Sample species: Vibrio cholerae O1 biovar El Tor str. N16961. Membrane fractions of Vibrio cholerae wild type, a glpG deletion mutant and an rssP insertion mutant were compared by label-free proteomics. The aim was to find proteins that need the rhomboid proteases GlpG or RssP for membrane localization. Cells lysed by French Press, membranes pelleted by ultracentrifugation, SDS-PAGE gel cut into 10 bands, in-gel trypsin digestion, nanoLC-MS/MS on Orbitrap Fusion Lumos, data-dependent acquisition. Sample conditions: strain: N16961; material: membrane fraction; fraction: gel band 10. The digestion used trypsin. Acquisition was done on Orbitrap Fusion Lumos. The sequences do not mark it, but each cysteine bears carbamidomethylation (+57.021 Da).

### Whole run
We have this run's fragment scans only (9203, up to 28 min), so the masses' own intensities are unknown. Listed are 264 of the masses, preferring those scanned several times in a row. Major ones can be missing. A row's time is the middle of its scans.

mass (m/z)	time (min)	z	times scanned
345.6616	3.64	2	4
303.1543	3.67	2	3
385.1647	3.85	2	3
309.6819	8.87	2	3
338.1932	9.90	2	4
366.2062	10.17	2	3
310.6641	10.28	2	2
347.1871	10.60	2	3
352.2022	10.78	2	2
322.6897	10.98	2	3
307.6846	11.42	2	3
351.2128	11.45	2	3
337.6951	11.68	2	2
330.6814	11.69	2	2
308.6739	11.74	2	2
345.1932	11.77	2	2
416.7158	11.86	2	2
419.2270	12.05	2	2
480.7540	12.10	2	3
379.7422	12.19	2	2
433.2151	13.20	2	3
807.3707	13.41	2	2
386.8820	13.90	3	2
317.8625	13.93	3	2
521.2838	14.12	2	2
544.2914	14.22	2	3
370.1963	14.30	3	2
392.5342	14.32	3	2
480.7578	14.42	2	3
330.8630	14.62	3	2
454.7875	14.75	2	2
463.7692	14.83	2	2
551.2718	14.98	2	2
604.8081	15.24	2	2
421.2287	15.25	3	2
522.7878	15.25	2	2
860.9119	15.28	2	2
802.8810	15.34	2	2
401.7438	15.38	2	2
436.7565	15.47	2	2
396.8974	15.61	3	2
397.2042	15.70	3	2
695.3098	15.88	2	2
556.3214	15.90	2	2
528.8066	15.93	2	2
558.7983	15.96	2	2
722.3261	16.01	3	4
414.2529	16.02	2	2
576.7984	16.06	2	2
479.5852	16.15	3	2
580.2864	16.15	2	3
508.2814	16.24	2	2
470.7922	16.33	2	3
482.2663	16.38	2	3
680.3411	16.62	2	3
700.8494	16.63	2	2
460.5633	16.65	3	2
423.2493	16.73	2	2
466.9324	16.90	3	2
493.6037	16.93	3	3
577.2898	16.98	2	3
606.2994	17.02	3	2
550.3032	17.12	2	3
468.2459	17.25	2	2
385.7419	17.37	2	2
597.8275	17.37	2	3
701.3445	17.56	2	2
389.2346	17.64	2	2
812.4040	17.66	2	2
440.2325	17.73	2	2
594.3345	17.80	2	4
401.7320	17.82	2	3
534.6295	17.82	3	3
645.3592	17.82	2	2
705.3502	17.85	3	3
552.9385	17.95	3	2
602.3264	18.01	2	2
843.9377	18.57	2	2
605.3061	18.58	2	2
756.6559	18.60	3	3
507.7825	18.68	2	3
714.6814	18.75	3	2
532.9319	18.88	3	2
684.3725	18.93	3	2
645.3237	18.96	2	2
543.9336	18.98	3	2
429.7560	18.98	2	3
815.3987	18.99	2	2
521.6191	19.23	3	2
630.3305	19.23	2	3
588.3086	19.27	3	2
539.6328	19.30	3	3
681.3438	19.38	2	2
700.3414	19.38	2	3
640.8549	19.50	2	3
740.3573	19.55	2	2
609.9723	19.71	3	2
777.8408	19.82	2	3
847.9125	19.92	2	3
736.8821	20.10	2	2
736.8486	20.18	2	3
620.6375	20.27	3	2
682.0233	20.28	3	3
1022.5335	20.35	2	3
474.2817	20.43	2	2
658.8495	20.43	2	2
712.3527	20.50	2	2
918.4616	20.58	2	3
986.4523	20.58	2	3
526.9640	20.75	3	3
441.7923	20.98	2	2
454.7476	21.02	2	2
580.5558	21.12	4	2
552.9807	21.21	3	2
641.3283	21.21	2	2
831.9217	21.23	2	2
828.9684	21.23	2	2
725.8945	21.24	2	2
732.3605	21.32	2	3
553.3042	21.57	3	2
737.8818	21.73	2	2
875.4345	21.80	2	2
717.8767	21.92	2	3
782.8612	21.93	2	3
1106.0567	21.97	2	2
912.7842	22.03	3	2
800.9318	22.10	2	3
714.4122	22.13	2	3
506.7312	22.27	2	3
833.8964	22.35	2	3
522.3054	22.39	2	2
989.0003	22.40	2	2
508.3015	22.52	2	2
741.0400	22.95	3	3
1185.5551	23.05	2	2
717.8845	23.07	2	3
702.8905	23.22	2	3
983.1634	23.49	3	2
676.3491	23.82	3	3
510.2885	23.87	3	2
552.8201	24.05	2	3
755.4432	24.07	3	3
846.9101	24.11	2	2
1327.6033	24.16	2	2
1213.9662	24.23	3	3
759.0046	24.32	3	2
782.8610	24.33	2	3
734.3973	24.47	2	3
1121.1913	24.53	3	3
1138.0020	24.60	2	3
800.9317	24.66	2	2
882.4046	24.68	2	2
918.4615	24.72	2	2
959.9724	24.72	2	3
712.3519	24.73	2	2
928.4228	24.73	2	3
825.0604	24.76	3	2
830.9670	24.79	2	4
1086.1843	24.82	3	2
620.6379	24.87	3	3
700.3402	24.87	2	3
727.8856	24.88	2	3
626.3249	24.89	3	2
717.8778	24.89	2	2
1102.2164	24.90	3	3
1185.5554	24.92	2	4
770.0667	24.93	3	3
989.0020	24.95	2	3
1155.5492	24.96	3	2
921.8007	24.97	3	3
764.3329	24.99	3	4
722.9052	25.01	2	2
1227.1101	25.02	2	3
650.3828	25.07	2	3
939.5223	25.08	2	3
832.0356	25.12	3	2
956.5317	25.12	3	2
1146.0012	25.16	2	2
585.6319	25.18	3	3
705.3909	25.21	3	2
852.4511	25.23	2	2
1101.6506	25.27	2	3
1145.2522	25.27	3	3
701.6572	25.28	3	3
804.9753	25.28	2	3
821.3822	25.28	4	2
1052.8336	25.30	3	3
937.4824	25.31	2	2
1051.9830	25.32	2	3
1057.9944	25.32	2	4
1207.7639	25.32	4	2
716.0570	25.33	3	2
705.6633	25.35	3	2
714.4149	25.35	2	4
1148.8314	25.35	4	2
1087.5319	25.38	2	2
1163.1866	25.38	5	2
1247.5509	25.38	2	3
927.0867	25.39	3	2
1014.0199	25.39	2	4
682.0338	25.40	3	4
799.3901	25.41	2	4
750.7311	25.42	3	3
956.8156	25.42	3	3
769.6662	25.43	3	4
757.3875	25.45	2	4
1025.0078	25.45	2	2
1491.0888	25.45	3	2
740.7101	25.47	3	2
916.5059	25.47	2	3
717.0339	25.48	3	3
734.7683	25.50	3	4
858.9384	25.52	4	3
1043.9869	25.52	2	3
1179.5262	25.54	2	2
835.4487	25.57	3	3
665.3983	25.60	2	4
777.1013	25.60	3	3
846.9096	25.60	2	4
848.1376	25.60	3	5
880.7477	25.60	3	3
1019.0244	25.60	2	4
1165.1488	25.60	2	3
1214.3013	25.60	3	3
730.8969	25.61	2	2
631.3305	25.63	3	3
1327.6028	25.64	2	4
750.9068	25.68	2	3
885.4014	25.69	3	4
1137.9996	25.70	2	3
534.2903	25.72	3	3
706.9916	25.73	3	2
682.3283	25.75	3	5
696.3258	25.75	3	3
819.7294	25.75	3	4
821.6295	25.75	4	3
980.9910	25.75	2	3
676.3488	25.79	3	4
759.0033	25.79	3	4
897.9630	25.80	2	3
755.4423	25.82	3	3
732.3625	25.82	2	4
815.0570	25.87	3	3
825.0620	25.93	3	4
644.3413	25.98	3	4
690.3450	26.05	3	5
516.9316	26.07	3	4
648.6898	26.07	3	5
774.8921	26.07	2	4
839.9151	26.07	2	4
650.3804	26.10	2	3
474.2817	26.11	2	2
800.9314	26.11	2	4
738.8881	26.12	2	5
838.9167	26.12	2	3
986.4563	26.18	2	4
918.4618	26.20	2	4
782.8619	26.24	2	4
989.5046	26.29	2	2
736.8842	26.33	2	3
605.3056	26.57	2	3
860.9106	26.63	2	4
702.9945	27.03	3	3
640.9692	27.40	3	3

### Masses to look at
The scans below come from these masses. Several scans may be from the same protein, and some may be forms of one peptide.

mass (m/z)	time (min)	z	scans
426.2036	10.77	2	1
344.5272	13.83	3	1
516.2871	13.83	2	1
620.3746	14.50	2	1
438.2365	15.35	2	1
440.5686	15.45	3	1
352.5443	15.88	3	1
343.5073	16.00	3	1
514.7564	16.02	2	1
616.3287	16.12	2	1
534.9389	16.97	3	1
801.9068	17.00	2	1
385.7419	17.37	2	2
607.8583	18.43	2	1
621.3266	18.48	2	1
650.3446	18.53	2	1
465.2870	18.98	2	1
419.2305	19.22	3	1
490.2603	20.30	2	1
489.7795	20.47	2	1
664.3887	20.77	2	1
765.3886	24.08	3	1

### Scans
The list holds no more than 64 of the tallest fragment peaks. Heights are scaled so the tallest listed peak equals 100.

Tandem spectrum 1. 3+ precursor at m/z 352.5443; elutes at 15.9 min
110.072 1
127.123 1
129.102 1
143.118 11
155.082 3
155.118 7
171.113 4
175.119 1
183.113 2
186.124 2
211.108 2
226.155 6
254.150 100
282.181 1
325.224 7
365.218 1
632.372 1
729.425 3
ID: INVPSLKER
ID confidence: 90%
Protein: Sigma-54 dependent transcriptional regulator (VC_0665, Q9KU59)
Peak assignments:
175.119,y1
211.108,b2-NH3
365.218,y6^2+
632.372,y5
729.425,y6

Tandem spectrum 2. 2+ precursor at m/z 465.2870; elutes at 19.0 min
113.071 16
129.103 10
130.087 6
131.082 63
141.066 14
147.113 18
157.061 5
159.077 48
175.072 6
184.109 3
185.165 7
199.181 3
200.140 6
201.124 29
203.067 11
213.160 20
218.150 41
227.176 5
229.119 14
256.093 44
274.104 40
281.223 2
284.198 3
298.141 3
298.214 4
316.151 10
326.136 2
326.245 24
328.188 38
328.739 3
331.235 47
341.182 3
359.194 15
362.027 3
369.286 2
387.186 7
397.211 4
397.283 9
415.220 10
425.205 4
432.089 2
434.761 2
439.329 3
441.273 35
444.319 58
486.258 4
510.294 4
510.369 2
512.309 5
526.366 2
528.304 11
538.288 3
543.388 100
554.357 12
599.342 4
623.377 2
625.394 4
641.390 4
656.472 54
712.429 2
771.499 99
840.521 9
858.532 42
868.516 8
ID: ASDIVLLAK
ID confidence: 99%
Protein: Sigma-54 dependent transcriptional regulator (VC_0665, Q9KU59)
Peak assignments:
129.103,y1-H2O
130.087,y1-NH3
131.082,a2
141.066,b2-H2O
147.113,y1
159.077,b2
175.072,internal-SD-CO
185.165,internal-IV-CO
199.181,internal-LL-CO
200.140,y2-H2O
201.124,y2-NH3
203.067,internal-SD
213.160,internal-IV
218.150,y2
227.176,internal-LL
229.119,internal-DI
256.093,b3-H2O
274.104,b3
298.141,internal-SDI-H2O
298.214,internal-LLA
316.151,internal-SDI
326.245,internal-IVL
328.188,internal-DIV
328.739,y6^2+
331.235,y3
359.194,a4
387.186,b4
397.283,internal-VLLA
415.220,internal-SDIV
439.329,internal-IVLL
441.273,internal-DIVL
444.319,y4
486.258,b5
526.366,y5-NH3
543.388,y5
599.342,b6
656.472,y6
712.429,b7
771.499,y7
840.521,y8-H2O
858.532,y8

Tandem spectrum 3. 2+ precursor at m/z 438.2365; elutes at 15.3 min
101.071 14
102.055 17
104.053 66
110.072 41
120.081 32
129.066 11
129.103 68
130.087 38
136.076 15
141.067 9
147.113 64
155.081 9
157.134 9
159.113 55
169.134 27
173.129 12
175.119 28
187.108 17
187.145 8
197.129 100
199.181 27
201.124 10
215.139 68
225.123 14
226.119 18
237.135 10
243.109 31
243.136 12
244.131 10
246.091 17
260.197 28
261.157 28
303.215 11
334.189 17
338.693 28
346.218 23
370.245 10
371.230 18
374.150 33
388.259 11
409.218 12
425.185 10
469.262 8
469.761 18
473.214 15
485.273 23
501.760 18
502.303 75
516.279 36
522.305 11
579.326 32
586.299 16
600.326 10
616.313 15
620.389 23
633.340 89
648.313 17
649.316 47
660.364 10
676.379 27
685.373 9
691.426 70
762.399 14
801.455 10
ID: ELMNQIK
ID confidence: 99%
Protein: Sigma-54 dependent transcriptional regulator (VC_0665, Q9KU59)
Peak assignments:
101.071,imm. Q
102.055,a1
104.053,imm. M
129.103,y1-H2O
130.087,y1-NH3
147.113,y1
215.139,a2
225.123,b2-H2O
243.136,b2
260.197,y2
370.245,y3-H2O
371.230,y3-NH3
374.150,internal-MNQ
388.259,y3
485.273,y4-NH3
502.303,y4
616.313,y5-NH3
633.340,y5

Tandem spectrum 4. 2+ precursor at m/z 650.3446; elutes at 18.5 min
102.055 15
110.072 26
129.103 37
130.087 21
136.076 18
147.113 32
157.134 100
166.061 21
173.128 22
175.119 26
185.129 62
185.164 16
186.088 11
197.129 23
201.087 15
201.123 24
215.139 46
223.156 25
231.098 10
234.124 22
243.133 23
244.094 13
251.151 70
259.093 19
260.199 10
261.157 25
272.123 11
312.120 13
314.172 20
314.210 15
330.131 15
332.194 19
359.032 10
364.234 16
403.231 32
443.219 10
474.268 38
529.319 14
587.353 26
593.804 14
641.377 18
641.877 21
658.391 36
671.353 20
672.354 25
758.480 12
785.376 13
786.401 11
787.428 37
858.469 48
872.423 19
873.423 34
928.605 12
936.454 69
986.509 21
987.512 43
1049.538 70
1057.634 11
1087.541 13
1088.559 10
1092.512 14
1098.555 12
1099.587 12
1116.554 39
ID: IHIGLENYAGGR
ID confidence: 90%
Protein: tRNA uridine 5-carboxymethylaminomethyl modification enzyme MnmG (mnmG, Q9KNG4)
Peak assignments:
102.055,imm. E
110.072,imm. H
136.076,imm. Y
175.119,y1
186.088,internal-AGG
223.156,a2
251.151,b2
332.194,b6^2+
364.234,b3
593.804,y11^2+
936.454,y9
1049.538,y10
Probably mixed in: ALEEAEALAAANK/2 at m/z 650.84, with y1 147.113, b2 185.129, y2 261.157, b3 314.172, y4 403.231, y5 474.268, y6 587.353, y7 658.391, y8 787.428, y9 858.469, y10 987.512, y11 1116.554

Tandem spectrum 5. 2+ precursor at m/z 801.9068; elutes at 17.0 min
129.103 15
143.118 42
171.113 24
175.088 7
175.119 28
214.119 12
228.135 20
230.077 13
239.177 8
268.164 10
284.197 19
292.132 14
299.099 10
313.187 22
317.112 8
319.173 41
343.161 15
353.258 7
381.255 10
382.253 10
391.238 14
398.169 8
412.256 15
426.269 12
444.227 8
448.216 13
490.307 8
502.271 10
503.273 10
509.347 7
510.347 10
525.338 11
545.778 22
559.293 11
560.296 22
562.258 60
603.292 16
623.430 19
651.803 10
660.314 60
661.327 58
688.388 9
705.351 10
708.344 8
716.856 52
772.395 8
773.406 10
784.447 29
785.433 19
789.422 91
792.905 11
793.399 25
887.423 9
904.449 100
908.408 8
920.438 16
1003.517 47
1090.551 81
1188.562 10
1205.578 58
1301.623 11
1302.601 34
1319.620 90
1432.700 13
ID: GLINDSVDKVNEGSR
ID confidence: 99%
Protein: Methyl-accepting chemotaxis protein (VC_A1092, Q9KKL2)
Peak assignments:
143.118,a2
171.113,b2
175.119,y1
214.119,internal-VN
228.135,internal-IN
230.077,internal-ND
284.197,b3
299.099,internal-NDS-H2O
317.112,internal-NDS
319.173,y3
343.161,internal-IND
448.216,y4
545.778,y10^2+
562.258,y5
603.292,y11^2+
651.803,y12-NH3^2+
660.314,y12^2+
661.327,y6
708.344,y13-NH3^2+
716.856,y13^2+
772.395,y7-NH3
789.422,y7
792.905,p-H2O^2+
793.399,p-NH3^2+
887.423,y8-NH3
904.449,y8
1003.517,y9
1090.551,y10
1205.578,y11
1302.601,y12-NH3
1319.620,y12
1432.700,y13

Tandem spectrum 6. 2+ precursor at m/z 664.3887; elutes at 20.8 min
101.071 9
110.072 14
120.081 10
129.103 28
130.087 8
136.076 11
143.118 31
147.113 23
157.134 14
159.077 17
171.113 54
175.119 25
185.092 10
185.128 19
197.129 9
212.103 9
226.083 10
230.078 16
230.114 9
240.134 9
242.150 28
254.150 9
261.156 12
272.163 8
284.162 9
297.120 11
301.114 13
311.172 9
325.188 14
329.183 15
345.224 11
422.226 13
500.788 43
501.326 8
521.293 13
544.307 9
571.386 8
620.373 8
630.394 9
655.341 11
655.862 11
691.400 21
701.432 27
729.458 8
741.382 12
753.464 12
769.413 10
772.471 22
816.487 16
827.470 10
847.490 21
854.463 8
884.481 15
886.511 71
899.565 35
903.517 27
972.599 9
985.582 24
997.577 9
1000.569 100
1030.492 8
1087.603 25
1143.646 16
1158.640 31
ID: LASAVNASIVNLR
ID confidence: 99%
Protein: Methyl-accepting chemotaxis protein (VC_A1092, Q9KKL2)
Peak assignments:
157.134,a2
175.119,y1
185.128,b2
212.103,internal-ASA-H2O
230.114,internal-ASA
254.150,b3-H2O
272.163,b3
325.188,b4-H2O
329.183,internal-ASAV
701.432,y6
772.471,y7
827.470,b9
886.511,y8
985.582,y9
1143.646,y11

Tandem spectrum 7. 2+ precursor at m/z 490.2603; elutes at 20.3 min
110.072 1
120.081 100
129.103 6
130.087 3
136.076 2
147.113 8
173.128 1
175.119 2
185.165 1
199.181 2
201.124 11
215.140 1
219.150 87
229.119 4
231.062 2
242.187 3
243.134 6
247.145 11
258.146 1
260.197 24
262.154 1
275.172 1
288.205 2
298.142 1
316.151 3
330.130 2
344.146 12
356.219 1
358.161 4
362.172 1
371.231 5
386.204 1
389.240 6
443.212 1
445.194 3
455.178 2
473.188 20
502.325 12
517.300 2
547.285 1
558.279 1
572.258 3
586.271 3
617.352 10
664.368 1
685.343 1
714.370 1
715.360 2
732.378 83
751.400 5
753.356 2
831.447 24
ID: FVDDLELK at M+1
ID confidence: 90%
Protein: Uncharacterized protein (VC_2378, Q9KPI9)
Peak assignments:
120.081,imm. F
129.103,y1-H2O
130.087,y1-NH3
147.113,y1
215.140,internal-LE-CO
219.150,a2
231.062,internal-DD
242.187,y2-H2O
243.134,internal-LE
247.145,b2
260.197,y2
330.130,internal-VDD
344.146,internal-DDL
356.219,internal-LEL
358.161,internal-DLE
362.172,b3
371.231,y3-H2O
389.240,y3
443.212,internal-VDDL
473.188,internal-DDLE
502.325,y4
617.352,y5
714.370,y6-H2O
732.378,y6
831.447,y7
Probably mixed in: DLSFIEQK/2 at m/z 490.26, with b2 229.119, y2 275.172, b3 316.151, y4 517.300, y5 664.368, y6 751.400

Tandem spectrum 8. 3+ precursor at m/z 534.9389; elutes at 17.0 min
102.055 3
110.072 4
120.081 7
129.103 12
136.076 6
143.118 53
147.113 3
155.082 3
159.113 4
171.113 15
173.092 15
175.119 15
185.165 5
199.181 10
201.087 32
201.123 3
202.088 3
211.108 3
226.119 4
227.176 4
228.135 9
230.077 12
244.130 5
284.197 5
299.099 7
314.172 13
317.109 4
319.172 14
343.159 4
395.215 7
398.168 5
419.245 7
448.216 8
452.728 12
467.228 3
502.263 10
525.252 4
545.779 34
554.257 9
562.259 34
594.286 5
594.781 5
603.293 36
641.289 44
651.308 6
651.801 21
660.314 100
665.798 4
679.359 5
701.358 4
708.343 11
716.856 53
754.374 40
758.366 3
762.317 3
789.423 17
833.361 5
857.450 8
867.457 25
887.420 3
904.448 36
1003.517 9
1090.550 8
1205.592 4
Same neutral mass as scan 5, in a different charge state and at about the same time. The peaks in common include that scan's y7, y8, y9, y10, y10^2+, y11^2+, y12^2+ and y13^2+.
ID: GLINDSVDKVNEGSR
ID confidence: 99%
Protein: Methyl-accepting chemotaxis protein (VC_A1092, Q9KKL2)
Peak assignments:
102.055,imm. E
143.118,a2
171.113,b2
175.119,y1
199.181,internal-LI-CO
227.176,internal-LI
228.135,internal-IN
230.077,internal-ND
244.130,internal-DK
284.197,b3
299.099,internal-NDS-H2O
317.109,internal-NDS
319.172,y3
343.159,internal-IND
395.215,y7^2+
448.216,y4
452.728,y8^2+
502.263,y9^2+
545.779,y10^2+
562.259,y5
594.286,y11-H2O^2+
594.781,y11-NH3^2+
603.293,y11^2+
651.308,y12-H2O^2+
651.801,y12-NH3^2+
660.314,y12^2+
708.343,y13-NH3^2+
716.856,y13^2+
789.423,y7
887.420,y8-NH3
904.448,y8
1003.517,y9
1090.550,y10
Probably mixed in: AEILSSYER/2 at m/z 534.27, with b2 201.087, b3 314.172, y3 467.228, y4 554.257, y5 641.289, y6 754.374, y7 867.457

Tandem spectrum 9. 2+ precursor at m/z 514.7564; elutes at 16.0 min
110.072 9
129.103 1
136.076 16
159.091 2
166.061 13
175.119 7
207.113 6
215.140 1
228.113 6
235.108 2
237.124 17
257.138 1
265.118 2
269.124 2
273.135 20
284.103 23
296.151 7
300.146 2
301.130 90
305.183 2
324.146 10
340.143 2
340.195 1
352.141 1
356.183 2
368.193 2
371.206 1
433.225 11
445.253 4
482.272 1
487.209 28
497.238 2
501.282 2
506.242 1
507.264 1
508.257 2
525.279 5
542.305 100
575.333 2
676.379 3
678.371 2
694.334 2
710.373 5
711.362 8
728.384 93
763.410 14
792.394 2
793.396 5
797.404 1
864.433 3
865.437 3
ID: YHWPGNVR
ID confidence: 99%
Protein: Sigma-54 dependent transcriptional regulator (VC_0665, Q9KU59)
Peak assignments:
110.072,imm. H
136.076,imm. Y
159.091,imm. W
175.119,y1
269.124,internal-PGN
273.135,a2
296.151,internal-HW-CO
301.130,b2
324.146,internal-HW
356.183,y6-NH3^2+
368.193,internal-PGNV
371.206,y3-NH3
433.225,y7^2+
445.253,y4
487.209,b3
506.242,p-NH3^2+
525.279,y5-NH3
542.305,y5
711.362,y6-NH3
728.384,y6
865.437,y7

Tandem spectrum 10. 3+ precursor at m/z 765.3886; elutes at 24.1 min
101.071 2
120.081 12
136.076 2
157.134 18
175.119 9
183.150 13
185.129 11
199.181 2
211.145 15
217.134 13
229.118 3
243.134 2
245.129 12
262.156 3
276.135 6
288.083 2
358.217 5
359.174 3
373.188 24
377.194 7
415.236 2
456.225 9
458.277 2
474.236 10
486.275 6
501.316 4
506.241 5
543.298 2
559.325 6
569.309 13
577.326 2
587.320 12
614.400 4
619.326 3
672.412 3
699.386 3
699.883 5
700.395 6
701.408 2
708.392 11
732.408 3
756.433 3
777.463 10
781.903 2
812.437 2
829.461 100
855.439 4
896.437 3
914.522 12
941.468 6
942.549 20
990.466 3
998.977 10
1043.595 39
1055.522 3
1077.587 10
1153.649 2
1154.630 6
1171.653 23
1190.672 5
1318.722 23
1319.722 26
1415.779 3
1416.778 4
ID: ALIDGDFNEELYHYINVLR
ID confidence: 99%
Protein: Sigma-54 dependent transcriptional regulator (VC_0665, Q9KU59)
Peak assignments:
120.081,imm. F
136.076,imm. Y
157.134,a2
175.119,y1
185.129,b2
288.083,internal-DGD
501.316,y4
587.320,y9-NH3^2+
614.400,y5
777.463,y6
781.903,y12^2+
855.439,y13^2+
914.522,y7
941.468,y15^2+
990.466,y16-NH3^2+
998.977,y16^2+
1055.522,y17^2+
1077.587,y8
1190.672,y9
1319.722,y10
Probably mixed in: IPFQTLPLIEAMR/2 at m/z 764.93, with b2 211.145, y3 377.194, b4 486.275, y4 506.241, y5 619.326, y6 732.408, y7 829.461, y8 942.549, y9 1043.595, y10 1171.653, y11 1318.722, y12 1415.779

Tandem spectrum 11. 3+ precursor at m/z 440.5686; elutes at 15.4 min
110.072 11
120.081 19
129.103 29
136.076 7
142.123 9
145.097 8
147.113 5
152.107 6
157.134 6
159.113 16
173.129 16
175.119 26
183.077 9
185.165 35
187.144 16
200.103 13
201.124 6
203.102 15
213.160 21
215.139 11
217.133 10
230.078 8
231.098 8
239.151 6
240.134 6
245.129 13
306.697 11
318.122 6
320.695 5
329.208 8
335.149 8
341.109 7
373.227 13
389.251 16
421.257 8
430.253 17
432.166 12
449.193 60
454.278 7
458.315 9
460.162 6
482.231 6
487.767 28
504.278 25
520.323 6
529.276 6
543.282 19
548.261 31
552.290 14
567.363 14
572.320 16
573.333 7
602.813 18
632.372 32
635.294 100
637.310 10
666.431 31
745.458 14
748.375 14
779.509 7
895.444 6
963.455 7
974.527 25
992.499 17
ID: AQKPFISVNCR
ID confidence: 99%
Protein: Sigma-54 dependent transcriptional regulator (VC_0665, Q9KU59)
Peak assignments:
120.081,imm. F
175.119,y1
183.077,b2-NH3
200.103,b2
318.122,y2-NH3
335.149,y2
373.227,internal-KPF
432.166,y3-NH3
449.193,y3
548.261,y4
552.290,y9-NH3^2+
572.320,b5
635.294,y5
748.375,y6
895.444,y7
992.499,y8
Probably mixed in: LTEDNIKDTLR/3 at m/z 439.91, with b2 215.139, y3 389.251, y4 504.278, y5 632.372, y6 745.458, y8 974.527

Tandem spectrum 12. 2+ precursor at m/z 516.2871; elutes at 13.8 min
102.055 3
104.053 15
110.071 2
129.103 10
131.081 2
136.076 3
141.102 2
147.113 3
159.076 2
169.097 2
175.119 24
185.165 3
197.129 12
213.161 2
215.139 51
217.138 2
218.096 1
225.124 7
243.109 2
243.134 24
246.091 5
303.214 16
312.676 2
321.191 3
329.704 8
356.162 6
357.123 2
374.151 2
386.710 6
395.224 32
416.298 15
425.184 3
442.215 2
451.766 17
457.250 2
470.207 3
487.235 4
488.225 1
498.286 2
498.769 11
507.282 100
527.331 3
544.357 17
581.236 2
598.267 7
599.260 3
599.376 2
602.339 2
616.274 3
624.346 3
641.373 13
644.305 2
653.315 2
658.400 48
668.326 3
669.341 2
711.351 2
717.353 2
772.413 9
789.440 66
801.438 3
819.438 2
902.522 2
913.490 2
Compared with scan 3, the neutral mass is about 156.10 Da heavier. Shared peaks include that scan's b2. Moved by the same mass: that scan's y1 to 303.214 (y2 here), y2 to 416.298 (y3 here), y3 to 544.357 (y4 here), y4 to 658.400 (y5 here), y5 to 789.440 (y6 here).
ID: ELMNQIKR
ID confidence: 99%
Protein: Sigma-54 dependent transcriptional regulator (VC_0665, Q9KU59)
Peak assignments:
102.055,a1
104.053,imm. M
175.119,y1
215.139,a2
218.096,internal-MN-CO
225.124,b2-H2O
243.109,internal-NQ
243.134,b2
246.091,internal-MN
303.214,y2
321.191,y5-NH3^2+
329.704,y5^2+
356.162,b3-H2O
374.151,internal-MNQ
386.710,y6-NH3^2+
395.224,y6^2+
416.298,y3
451.766,y7^2+
470.207,b4-H2O
487.235,internal-LMNQ
507.282,p-H2O^2+
527.331,y4-NH3
544.357,y4
598.267,b5-H2O
616.274,b5
641.373,y5-NH3
658.400,y5
711.351,b6-H2O
772.413,y6-NH3
789.440,y6
902.522,y7

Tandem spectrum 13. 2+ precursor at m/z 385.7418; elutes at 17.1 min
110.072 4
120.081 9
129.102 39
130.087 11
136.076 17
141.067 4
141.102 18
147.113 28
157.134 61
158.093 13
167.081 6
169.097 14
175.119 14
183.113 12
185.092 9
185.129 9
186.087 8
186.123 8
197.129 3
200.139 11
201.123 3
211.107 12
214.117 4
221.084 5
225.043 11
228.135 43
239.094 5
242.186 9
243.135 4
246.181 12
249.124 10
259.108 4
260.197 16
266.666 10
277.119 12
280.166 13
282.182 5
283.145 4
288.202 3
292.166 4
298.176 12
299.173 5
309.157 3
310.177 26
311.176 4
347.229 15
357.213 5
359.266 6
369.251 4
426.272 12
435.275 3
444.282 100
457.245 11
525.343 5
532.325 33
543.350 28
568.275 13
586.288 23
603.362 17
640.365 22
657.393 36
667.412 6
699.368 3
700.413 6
ID: INVPSLK
ID confidence: 99%
Protein: Sigma-54 dependent transcriptional regulator (VC_0665, Q9KU59)
Peak assignments:
129.102,y1-H2O
130.087,y1-NH3
147.113,y1
167.081,internal-PS-H2O
183.113,internal-SL-H2O
185.092,internal-PS
186.123,internal-NV-CO
197.129,internal-VP
200.139,a2
201.123,internal-SL
211.107,b2-NH3
214.117,internal-NV
228.135,b2
242.186,y2-H2O
260.197,y2
280.166,internal-PSL-H2O
298.176,internal-PSL
310.177,b3-NH3
347.229,y3
426.272,y4-H2O
444.282,y4
525.343,y5-H2O
543.350,y5
640.365,y6-NH3
657.393,y6

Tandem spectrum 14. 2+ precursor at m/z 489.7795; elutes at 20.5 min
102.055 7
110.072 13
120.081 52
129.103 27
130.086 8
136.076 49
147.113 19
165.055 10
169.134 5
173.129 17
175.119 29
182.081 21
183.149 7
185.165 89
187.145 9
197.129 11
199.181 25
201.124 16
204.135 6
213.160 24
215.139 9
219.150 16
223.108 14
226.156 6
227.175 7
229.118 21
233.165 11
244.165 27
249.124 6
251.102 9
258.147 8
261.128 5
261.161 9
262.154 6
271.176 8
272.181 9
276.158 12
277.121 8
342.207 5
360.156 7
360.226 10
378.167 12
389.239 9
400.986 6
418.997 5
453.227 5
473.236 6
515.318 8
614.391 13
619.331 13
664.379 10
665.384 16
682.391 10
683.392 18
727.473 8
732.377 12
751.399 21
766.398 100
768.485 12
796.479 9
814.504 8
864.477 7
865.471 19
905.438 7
ID: LVFETLEK
ID confidence: 99%
Protein: Transcriptional regulator, AraC/XylS family (VC_A1001, Q9KKU9)
Peak assignments:
102.055,imm. E
120.081,imm. F
129.103,y1-H2O
130.086,y1-NH3
147.113,y1
185.165,a2
213.160,b2
258.147,y2-H2O
276.158,y2
360.156,internal-FET-H2O
360.226,b3
378.167,internal-FET
389.239,y3
619.331,y5
766.398,y6
865.471,y7

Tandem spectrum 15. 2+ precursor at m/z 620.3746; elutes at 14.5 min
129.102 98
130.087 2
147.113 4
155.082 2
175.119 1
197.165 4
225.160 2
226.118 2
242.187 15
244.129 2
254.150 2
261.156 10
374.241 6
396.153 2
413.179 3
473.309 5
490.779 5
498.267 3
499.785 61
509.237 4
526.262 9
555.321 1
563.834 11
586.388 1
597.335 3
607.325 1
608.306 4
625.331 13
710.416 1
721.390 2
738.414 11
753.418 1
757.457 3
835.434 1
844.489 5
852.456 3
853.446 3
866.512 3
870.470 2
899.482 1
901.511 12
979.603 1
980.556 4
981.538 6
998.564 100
ID: KINDGIPILTR
ID confidence: 90%
Protein: Type II secretion system protein E (F0M16_10595, A0A5B1C202)
Peak assignments:
175.119,y1
225.160,b2-NH3
242.187,b2
490.779,y9-H2O^2+
499.785,y9^2+
710.416,a7
721.390,b7-NH3
738.414,b7
866.512,y8-H2O
980.556,y9-H2O
981.538,y9-NH3
998.564,y9

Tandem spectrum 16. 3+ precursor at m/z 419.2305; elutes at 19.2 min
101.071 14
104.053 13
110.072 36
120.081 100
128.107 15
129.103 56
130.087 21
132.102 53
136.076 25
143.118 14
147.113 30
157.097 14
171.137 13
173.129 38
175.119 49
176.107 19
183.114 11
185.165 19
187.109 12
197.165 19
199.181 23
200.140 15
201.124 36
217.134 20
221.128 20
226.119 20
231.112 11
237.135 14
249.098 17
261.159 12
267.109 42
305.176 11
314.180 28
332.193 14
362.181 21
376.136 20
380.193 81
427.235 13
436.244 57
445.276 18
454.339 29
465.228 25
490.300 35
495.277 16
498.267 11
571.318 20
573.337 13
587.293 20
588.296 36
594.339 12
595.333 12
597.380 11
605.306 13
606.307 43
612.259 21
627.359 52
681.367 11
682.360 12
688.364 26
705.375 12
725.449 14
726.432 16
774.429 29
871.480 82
ID: VGDIPFHTLTR
ID confidence: 99%
Protein: Sialic acid TRAP transporter large permease protein SiaM (siaM, Q9KR66)
Peak assignments:
110.072,imm. H
120.081,imm. F
129.103,a2
157.097,b2
175.119,y1
305.176,y5-H2O^2+
314.180,y5^2+
427.235,y7-H2O^2+
436.244,y7^2+
490.300,y4
627.359,y5
774.429,y6
871.480,y7
Probably mixed in: KVLLIDGALNAK/3 at m/z 418.93, with y1 147.113, y3 332.193, y4 445.276, b4 454.339, y6 573.337, y7 688.364

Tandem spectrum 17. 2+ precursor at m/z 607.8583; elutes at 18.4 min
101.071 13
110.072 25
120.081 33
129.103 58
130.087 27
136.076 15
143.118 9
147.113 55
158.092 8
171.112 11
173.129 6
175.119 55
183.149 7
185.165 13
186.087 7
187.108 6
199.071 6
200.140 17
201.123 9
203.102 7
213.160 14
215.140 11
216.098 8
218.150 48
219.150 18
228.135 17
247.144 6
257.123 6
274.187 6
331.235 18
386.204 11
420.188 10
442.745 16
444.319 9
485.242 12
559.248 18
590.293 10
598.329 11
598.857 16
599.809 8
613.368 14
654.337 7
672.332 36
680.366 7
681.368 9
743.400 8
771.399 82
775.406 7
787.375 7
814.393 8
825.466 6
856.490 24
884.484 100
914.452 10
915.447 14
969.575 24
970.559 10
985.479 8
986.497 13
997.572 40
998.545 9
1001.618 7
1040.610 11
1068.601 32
Relative to scan 2, this peptide measures about 285.14 Da heavier. Recurring here: scan 2's y1, y2, y3 and y4. Shifted by that mass: scan 2's b3 to 559.248 (b5 here), b4 to 672.332 (b6 here), b5 to 771.399 (b7 here), b6 to 884.484 (b8 here), b7 to 997.572 (b9 here).
ID: ERASDIVLLAK
ID confidence: 95%
Protein: Sigma-54 dependent transcriptional regulator (VC_0665, Q9KU59)
Peak assignments:
129.103,y1-H2O
130.087,y1-NH3
147.113,y1
185.165,internal-IV-CO
200.140,y2-H2O
201.123,y2-NH3
213.160,internal-IV
218.150,y2
331.235,y3
386.204,b7^2+
442.745,b8^2+
444.319,y4
559.248,b5
598.857,p-H2O^2+
672.332,b6
743.400,a7
771.399,b7
856.490,a8
884.484,b8
969.575,a9
997.572,b9
1040.610,a10
1068.601,b10

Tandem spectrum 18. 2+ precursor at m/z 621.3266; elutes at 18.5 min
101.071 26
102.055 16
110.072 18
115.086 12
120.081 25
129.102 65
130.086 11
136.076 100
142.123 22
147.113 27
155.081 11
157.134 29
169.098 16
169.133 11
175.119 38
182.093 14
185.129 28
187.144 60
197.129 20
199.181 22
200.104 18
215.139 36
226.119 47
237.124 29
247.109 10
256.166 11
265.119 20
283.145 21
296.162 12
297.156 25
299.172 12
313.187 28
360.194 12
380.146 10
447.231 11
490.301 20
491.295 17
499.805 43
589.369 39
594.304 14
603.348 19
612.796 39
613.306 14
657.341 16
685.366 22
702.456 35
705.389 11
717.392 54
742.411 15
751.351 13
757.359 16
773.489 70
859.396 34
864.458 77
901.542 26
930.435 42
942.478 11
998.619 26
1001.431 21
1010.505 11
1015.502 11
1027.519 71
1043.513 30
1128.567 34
ID: ITYFNNQTLK
ID confidence: 90%
Protein: Methyl-accepting chemotaxis protein (VC_A1092, Q9KKL2)
Peak assignments:
101.071,imm. Q
120.081,imm. F
129.102,y1-H2O
130.086,y1-NH3
136.076,imm. Y
147.113,y1
187.144,a2
197.129,b2-H2O
215.139,b2
360.194,b3-H2O
603.348,y5
717.392,y6
864.458,y7
1010.505,y8-NH3
1027.519,y8
1128.567,y9

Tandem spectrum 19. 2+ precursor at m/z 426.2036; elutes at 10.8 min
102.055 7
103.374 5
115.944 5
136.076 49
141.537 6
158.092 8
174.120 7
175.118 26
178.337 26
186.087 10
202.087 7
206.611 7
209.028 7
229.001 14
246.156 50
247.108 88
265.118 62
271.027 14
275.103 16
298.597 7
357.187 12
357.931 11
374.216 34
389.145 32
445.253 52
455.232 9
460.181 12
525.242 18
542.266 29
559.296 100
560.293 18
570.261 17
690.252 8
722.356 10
ID: EYNAQAR
ID confidence: 99%
Protein: Sigma-54 dependent transcriptional regulator (VC_0665, Q9KU59)
Peak assignments:
102.055,a1
136.076,imm. Y
158.092,y1-NH3
175.118,y1
186.087,internal-NA
246.156,y2
265.118,a2
275.103,b2-H2O
357.187,y3-NH3
374.216,y3
389.145,b3-H2O
445.253,y4
460.181,b4-H2O
542.266,y5-NH3
559.296,y5
722.356,y6

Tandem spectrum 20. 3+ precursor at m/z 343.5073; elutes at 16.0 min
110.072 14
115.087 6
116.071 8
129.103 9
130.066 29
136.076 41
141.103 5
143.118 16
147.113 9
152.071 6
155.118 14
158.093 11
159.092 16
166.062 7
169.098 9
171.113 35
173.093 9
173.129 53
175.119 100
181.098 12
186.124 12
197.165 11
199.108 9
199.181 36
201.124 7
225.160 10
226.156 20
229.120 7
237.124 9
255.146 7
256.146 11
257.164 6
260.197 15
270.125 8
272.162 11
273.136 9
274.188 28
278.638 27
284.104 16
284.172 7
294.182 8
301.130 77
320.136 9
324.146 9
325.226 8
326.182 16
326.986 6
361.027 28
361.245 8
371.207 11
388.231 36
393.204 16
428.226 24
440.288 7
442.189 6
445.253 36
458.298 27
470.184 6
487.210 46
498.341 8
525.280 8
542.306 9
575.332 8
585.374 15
The same neutral mass as scan 9, in a different charge state and at about the same time. Recurring here: scan 9's b2, b3, y1, y4 and y5.
ID: YHWPGNVR
ID confidence: 99%
Protein: Sigma-54 dependent transcriptional regulator (VC_0665, Q9KU59)
Peak assignments:
110.072,imm. H
136.076,imm. Y
158.093,y1-NH3
159.092,imm. W
175.119,y1
257.164,y2-NH3
273.136,a2
274.188,y2
301.130,b2
324.146,internal-HW
371.207,y3-NH3
388.231,y3
428.226,y4-NH3
445.253,y4
487.210,b3
525.280,y5-NH3
542.306,y5

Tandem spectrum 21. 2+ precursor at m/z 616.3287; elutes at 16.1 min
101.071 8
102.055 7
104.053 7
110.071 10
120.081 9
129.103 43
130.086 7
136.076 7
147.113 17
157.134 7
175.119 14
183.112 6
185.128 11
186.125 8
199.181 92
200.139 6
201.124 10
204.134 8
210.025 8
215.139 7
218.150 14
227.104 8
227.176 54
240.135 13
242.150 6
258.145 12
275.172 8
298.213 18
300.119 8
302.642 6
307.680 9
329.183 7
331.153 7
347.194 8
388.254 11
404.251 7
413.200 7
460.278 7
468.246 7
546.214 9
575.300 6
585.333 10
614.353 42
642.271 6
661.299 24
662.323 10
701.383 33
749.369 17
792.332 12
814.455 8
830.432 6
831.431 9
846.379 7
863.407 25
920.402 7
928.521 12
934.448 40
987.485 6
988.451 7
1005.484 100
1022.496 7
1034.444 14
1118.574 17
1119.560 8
ID: ILAANSSDIEKA
ID confidence: 99%
Protein: Sigma-54 dependent transcriptional regulator (VC_0665, Q9KU59)
Peak assignments:
102.055,imm. E
157.134,internal-LA-CO
185.128,internal-LA
199.181,a2
200.139,y2-H2O
201.124,y2-NH3
218.150,y2
227.176,b2
240.135,internal-EK-H2O
258.145,internal-EK
298.213,b3
329.183,y3-H2O
347.194,y3
460.278,y4
575.300,y5
749.369,y7
846.379,y8-NH3
863.407,y8
934.448,y9
987.485,y10-H2O
988.451,y10-NH3
1005.484,y10
1118.574,y11

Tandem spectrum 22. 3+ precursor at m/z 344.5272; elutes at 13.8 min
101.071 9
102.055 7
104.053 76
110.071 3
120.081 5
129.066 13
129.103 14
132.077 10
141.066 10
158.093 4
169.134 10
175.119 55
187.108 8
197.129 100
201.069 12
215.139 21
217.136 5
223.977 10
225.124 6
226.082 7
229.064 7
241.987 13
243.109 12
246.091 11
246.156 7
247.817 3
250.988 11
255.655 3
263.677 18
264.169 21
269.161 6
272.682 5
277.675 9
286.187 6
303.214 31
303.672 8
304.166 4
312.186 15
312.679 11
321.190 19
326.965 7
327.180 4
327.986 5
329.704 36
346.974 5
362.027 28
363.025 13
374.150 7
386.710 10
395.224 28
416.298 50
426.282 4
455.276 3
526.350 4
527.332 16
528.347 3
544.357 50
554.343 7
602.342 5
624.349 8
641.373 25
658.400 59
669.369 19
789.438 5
The same neutral mass as scan 12, at another charge and at about the same time. The peaks in common include that scan's y1, y2, y3, y4, y5, y5^2+, y6 and y6^2+.
ID: ELMNQIKR
ID confidence: 99%
Protein: Sigma-54 dependent transcriptional regulator (VC_0665, Q9KU59)
Peak assignments:
101.071,imm. Q
102.055,a1
104.053,imm. M
158.093,y1-NH3
175.119,y1
215.139,a2
225.124,b2-H2O
243.109,internal-NQ
246.091,internal-MN
264.169,y4-NH3^2+
272.682,y4^2+
286.187,y2-NH3
303.214,y2
321.190,y5-NH3^2+
329.704,y5^2+
374.150,internal-MNQ
386.710,y6-NH3^2+
395.224,y6^2+
416.298,y3
526.350,y4-H2O
527.332,y4-NH3
544.357,y4
641.373,y5-NH3
658.400,y5
789.438,y6

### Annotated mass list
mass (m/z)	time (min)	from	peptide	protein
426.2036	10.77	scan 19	EYNAQAR	Sigma-54 dependent transcriptional regulator (Q9KU59)
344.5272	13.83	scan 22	ELMNQIKR	Sigma-54 dependent transcriptional regulator (Q9KU59)
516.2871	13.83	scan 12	ELMNQIKR	Sigma-54 dependent transcriptional regulator (Q9KU59)
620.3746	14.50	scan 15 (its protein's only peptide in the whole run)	KINDGIPILTR	Type II secretion system protein E (A0A5B1C202) (rests on one peptide)
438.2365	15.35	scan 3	ELMNQIK	Sigma-54 dependent transcriptional regulator (Q9KU59)
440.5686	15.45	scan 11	AQKPFISVNCR	Sigma-54 dependent transcriptional regulator (Q9KU59)
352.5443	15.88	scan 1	INVPSLKER	Sigma-54 dependent transcriptional regulator (Q9KU59)
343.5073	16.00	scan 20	YHWPGNVR	Sigma-54 dependent transcriptional regulator (Q9KU59)
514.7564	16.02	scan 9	YHWPGNVR	Sigma-54 dependent transcriptional regulator (Q9KU59)
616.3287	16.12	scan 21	ILAANSSDIEKA	Sigma-54 dependent transcriptional regulator (Q9KU59)
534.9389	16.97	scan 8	GLINDSVDKVNEGSR	Methyl-accepting chemotaxis protein (Q9KKL2)
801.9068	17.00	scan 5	GLINDSVDKVNEGSR	Methyl-accepting chemotaxis protein (Q9KKL2)
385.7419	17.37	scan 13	INVPSLK	Sigma-54 dependent transcriptional regulator (Q9KU59)
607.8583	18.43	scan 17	ERASDIVLLAK	Sigma-54 dependent transcriptional regulator (Q9KU59)
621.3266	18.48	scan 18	ITYFNNQTLK	Methyl-accepting chemotaxis protein (Q9KKL2)
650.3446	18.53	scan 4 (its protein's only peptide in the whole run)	IHIGLENYAGGR	mnmG (rests on one peptide)
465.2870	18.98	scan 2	ASDIVLLAK	Sigma-54 dependent transcriptional regulator (Q9KU59)
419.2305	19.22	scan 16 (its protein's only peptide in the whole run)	VGDIPFHTLTR	siaM (rests on one peptide)
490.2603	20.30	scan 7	FVDDLELK at M+1	Uncharacterized protein (Q9KPI9)
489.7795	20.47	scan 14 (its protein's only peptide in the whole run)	LVFETLEK	Transcriptional regulator, AraC/XylS family (Q9KKU9) (rests on one peptide)
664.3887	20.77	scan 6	LASAVNASIVNLR	Methyl-accepting chemotaxis protein (Q9KKL2)
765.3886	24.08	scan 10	ALIDGDFNEELYHYINVLR	Sigma-54 dependent transcriptional regulator (Q9KU59)

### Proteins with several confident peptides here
- Scans 1, 2, 3, 9, 10, 11, 12, 13, 17, 19, 20, 21 and 22: 11 peptides of Sigma-54 dependent transcriptional regulator (VC_0665, Q9KU59). These scans cover residues 194-204, 275-322, 331-337 and 350-365 of its 444 residues.
- Scans 5, 6, 8 and 18: 3 peptides of Methyl-accepting chemotaxis protein (VC_A1092, Q9KKL2). These scans cover residues 60-69, 362-374 and 529-543 of its 678 residues.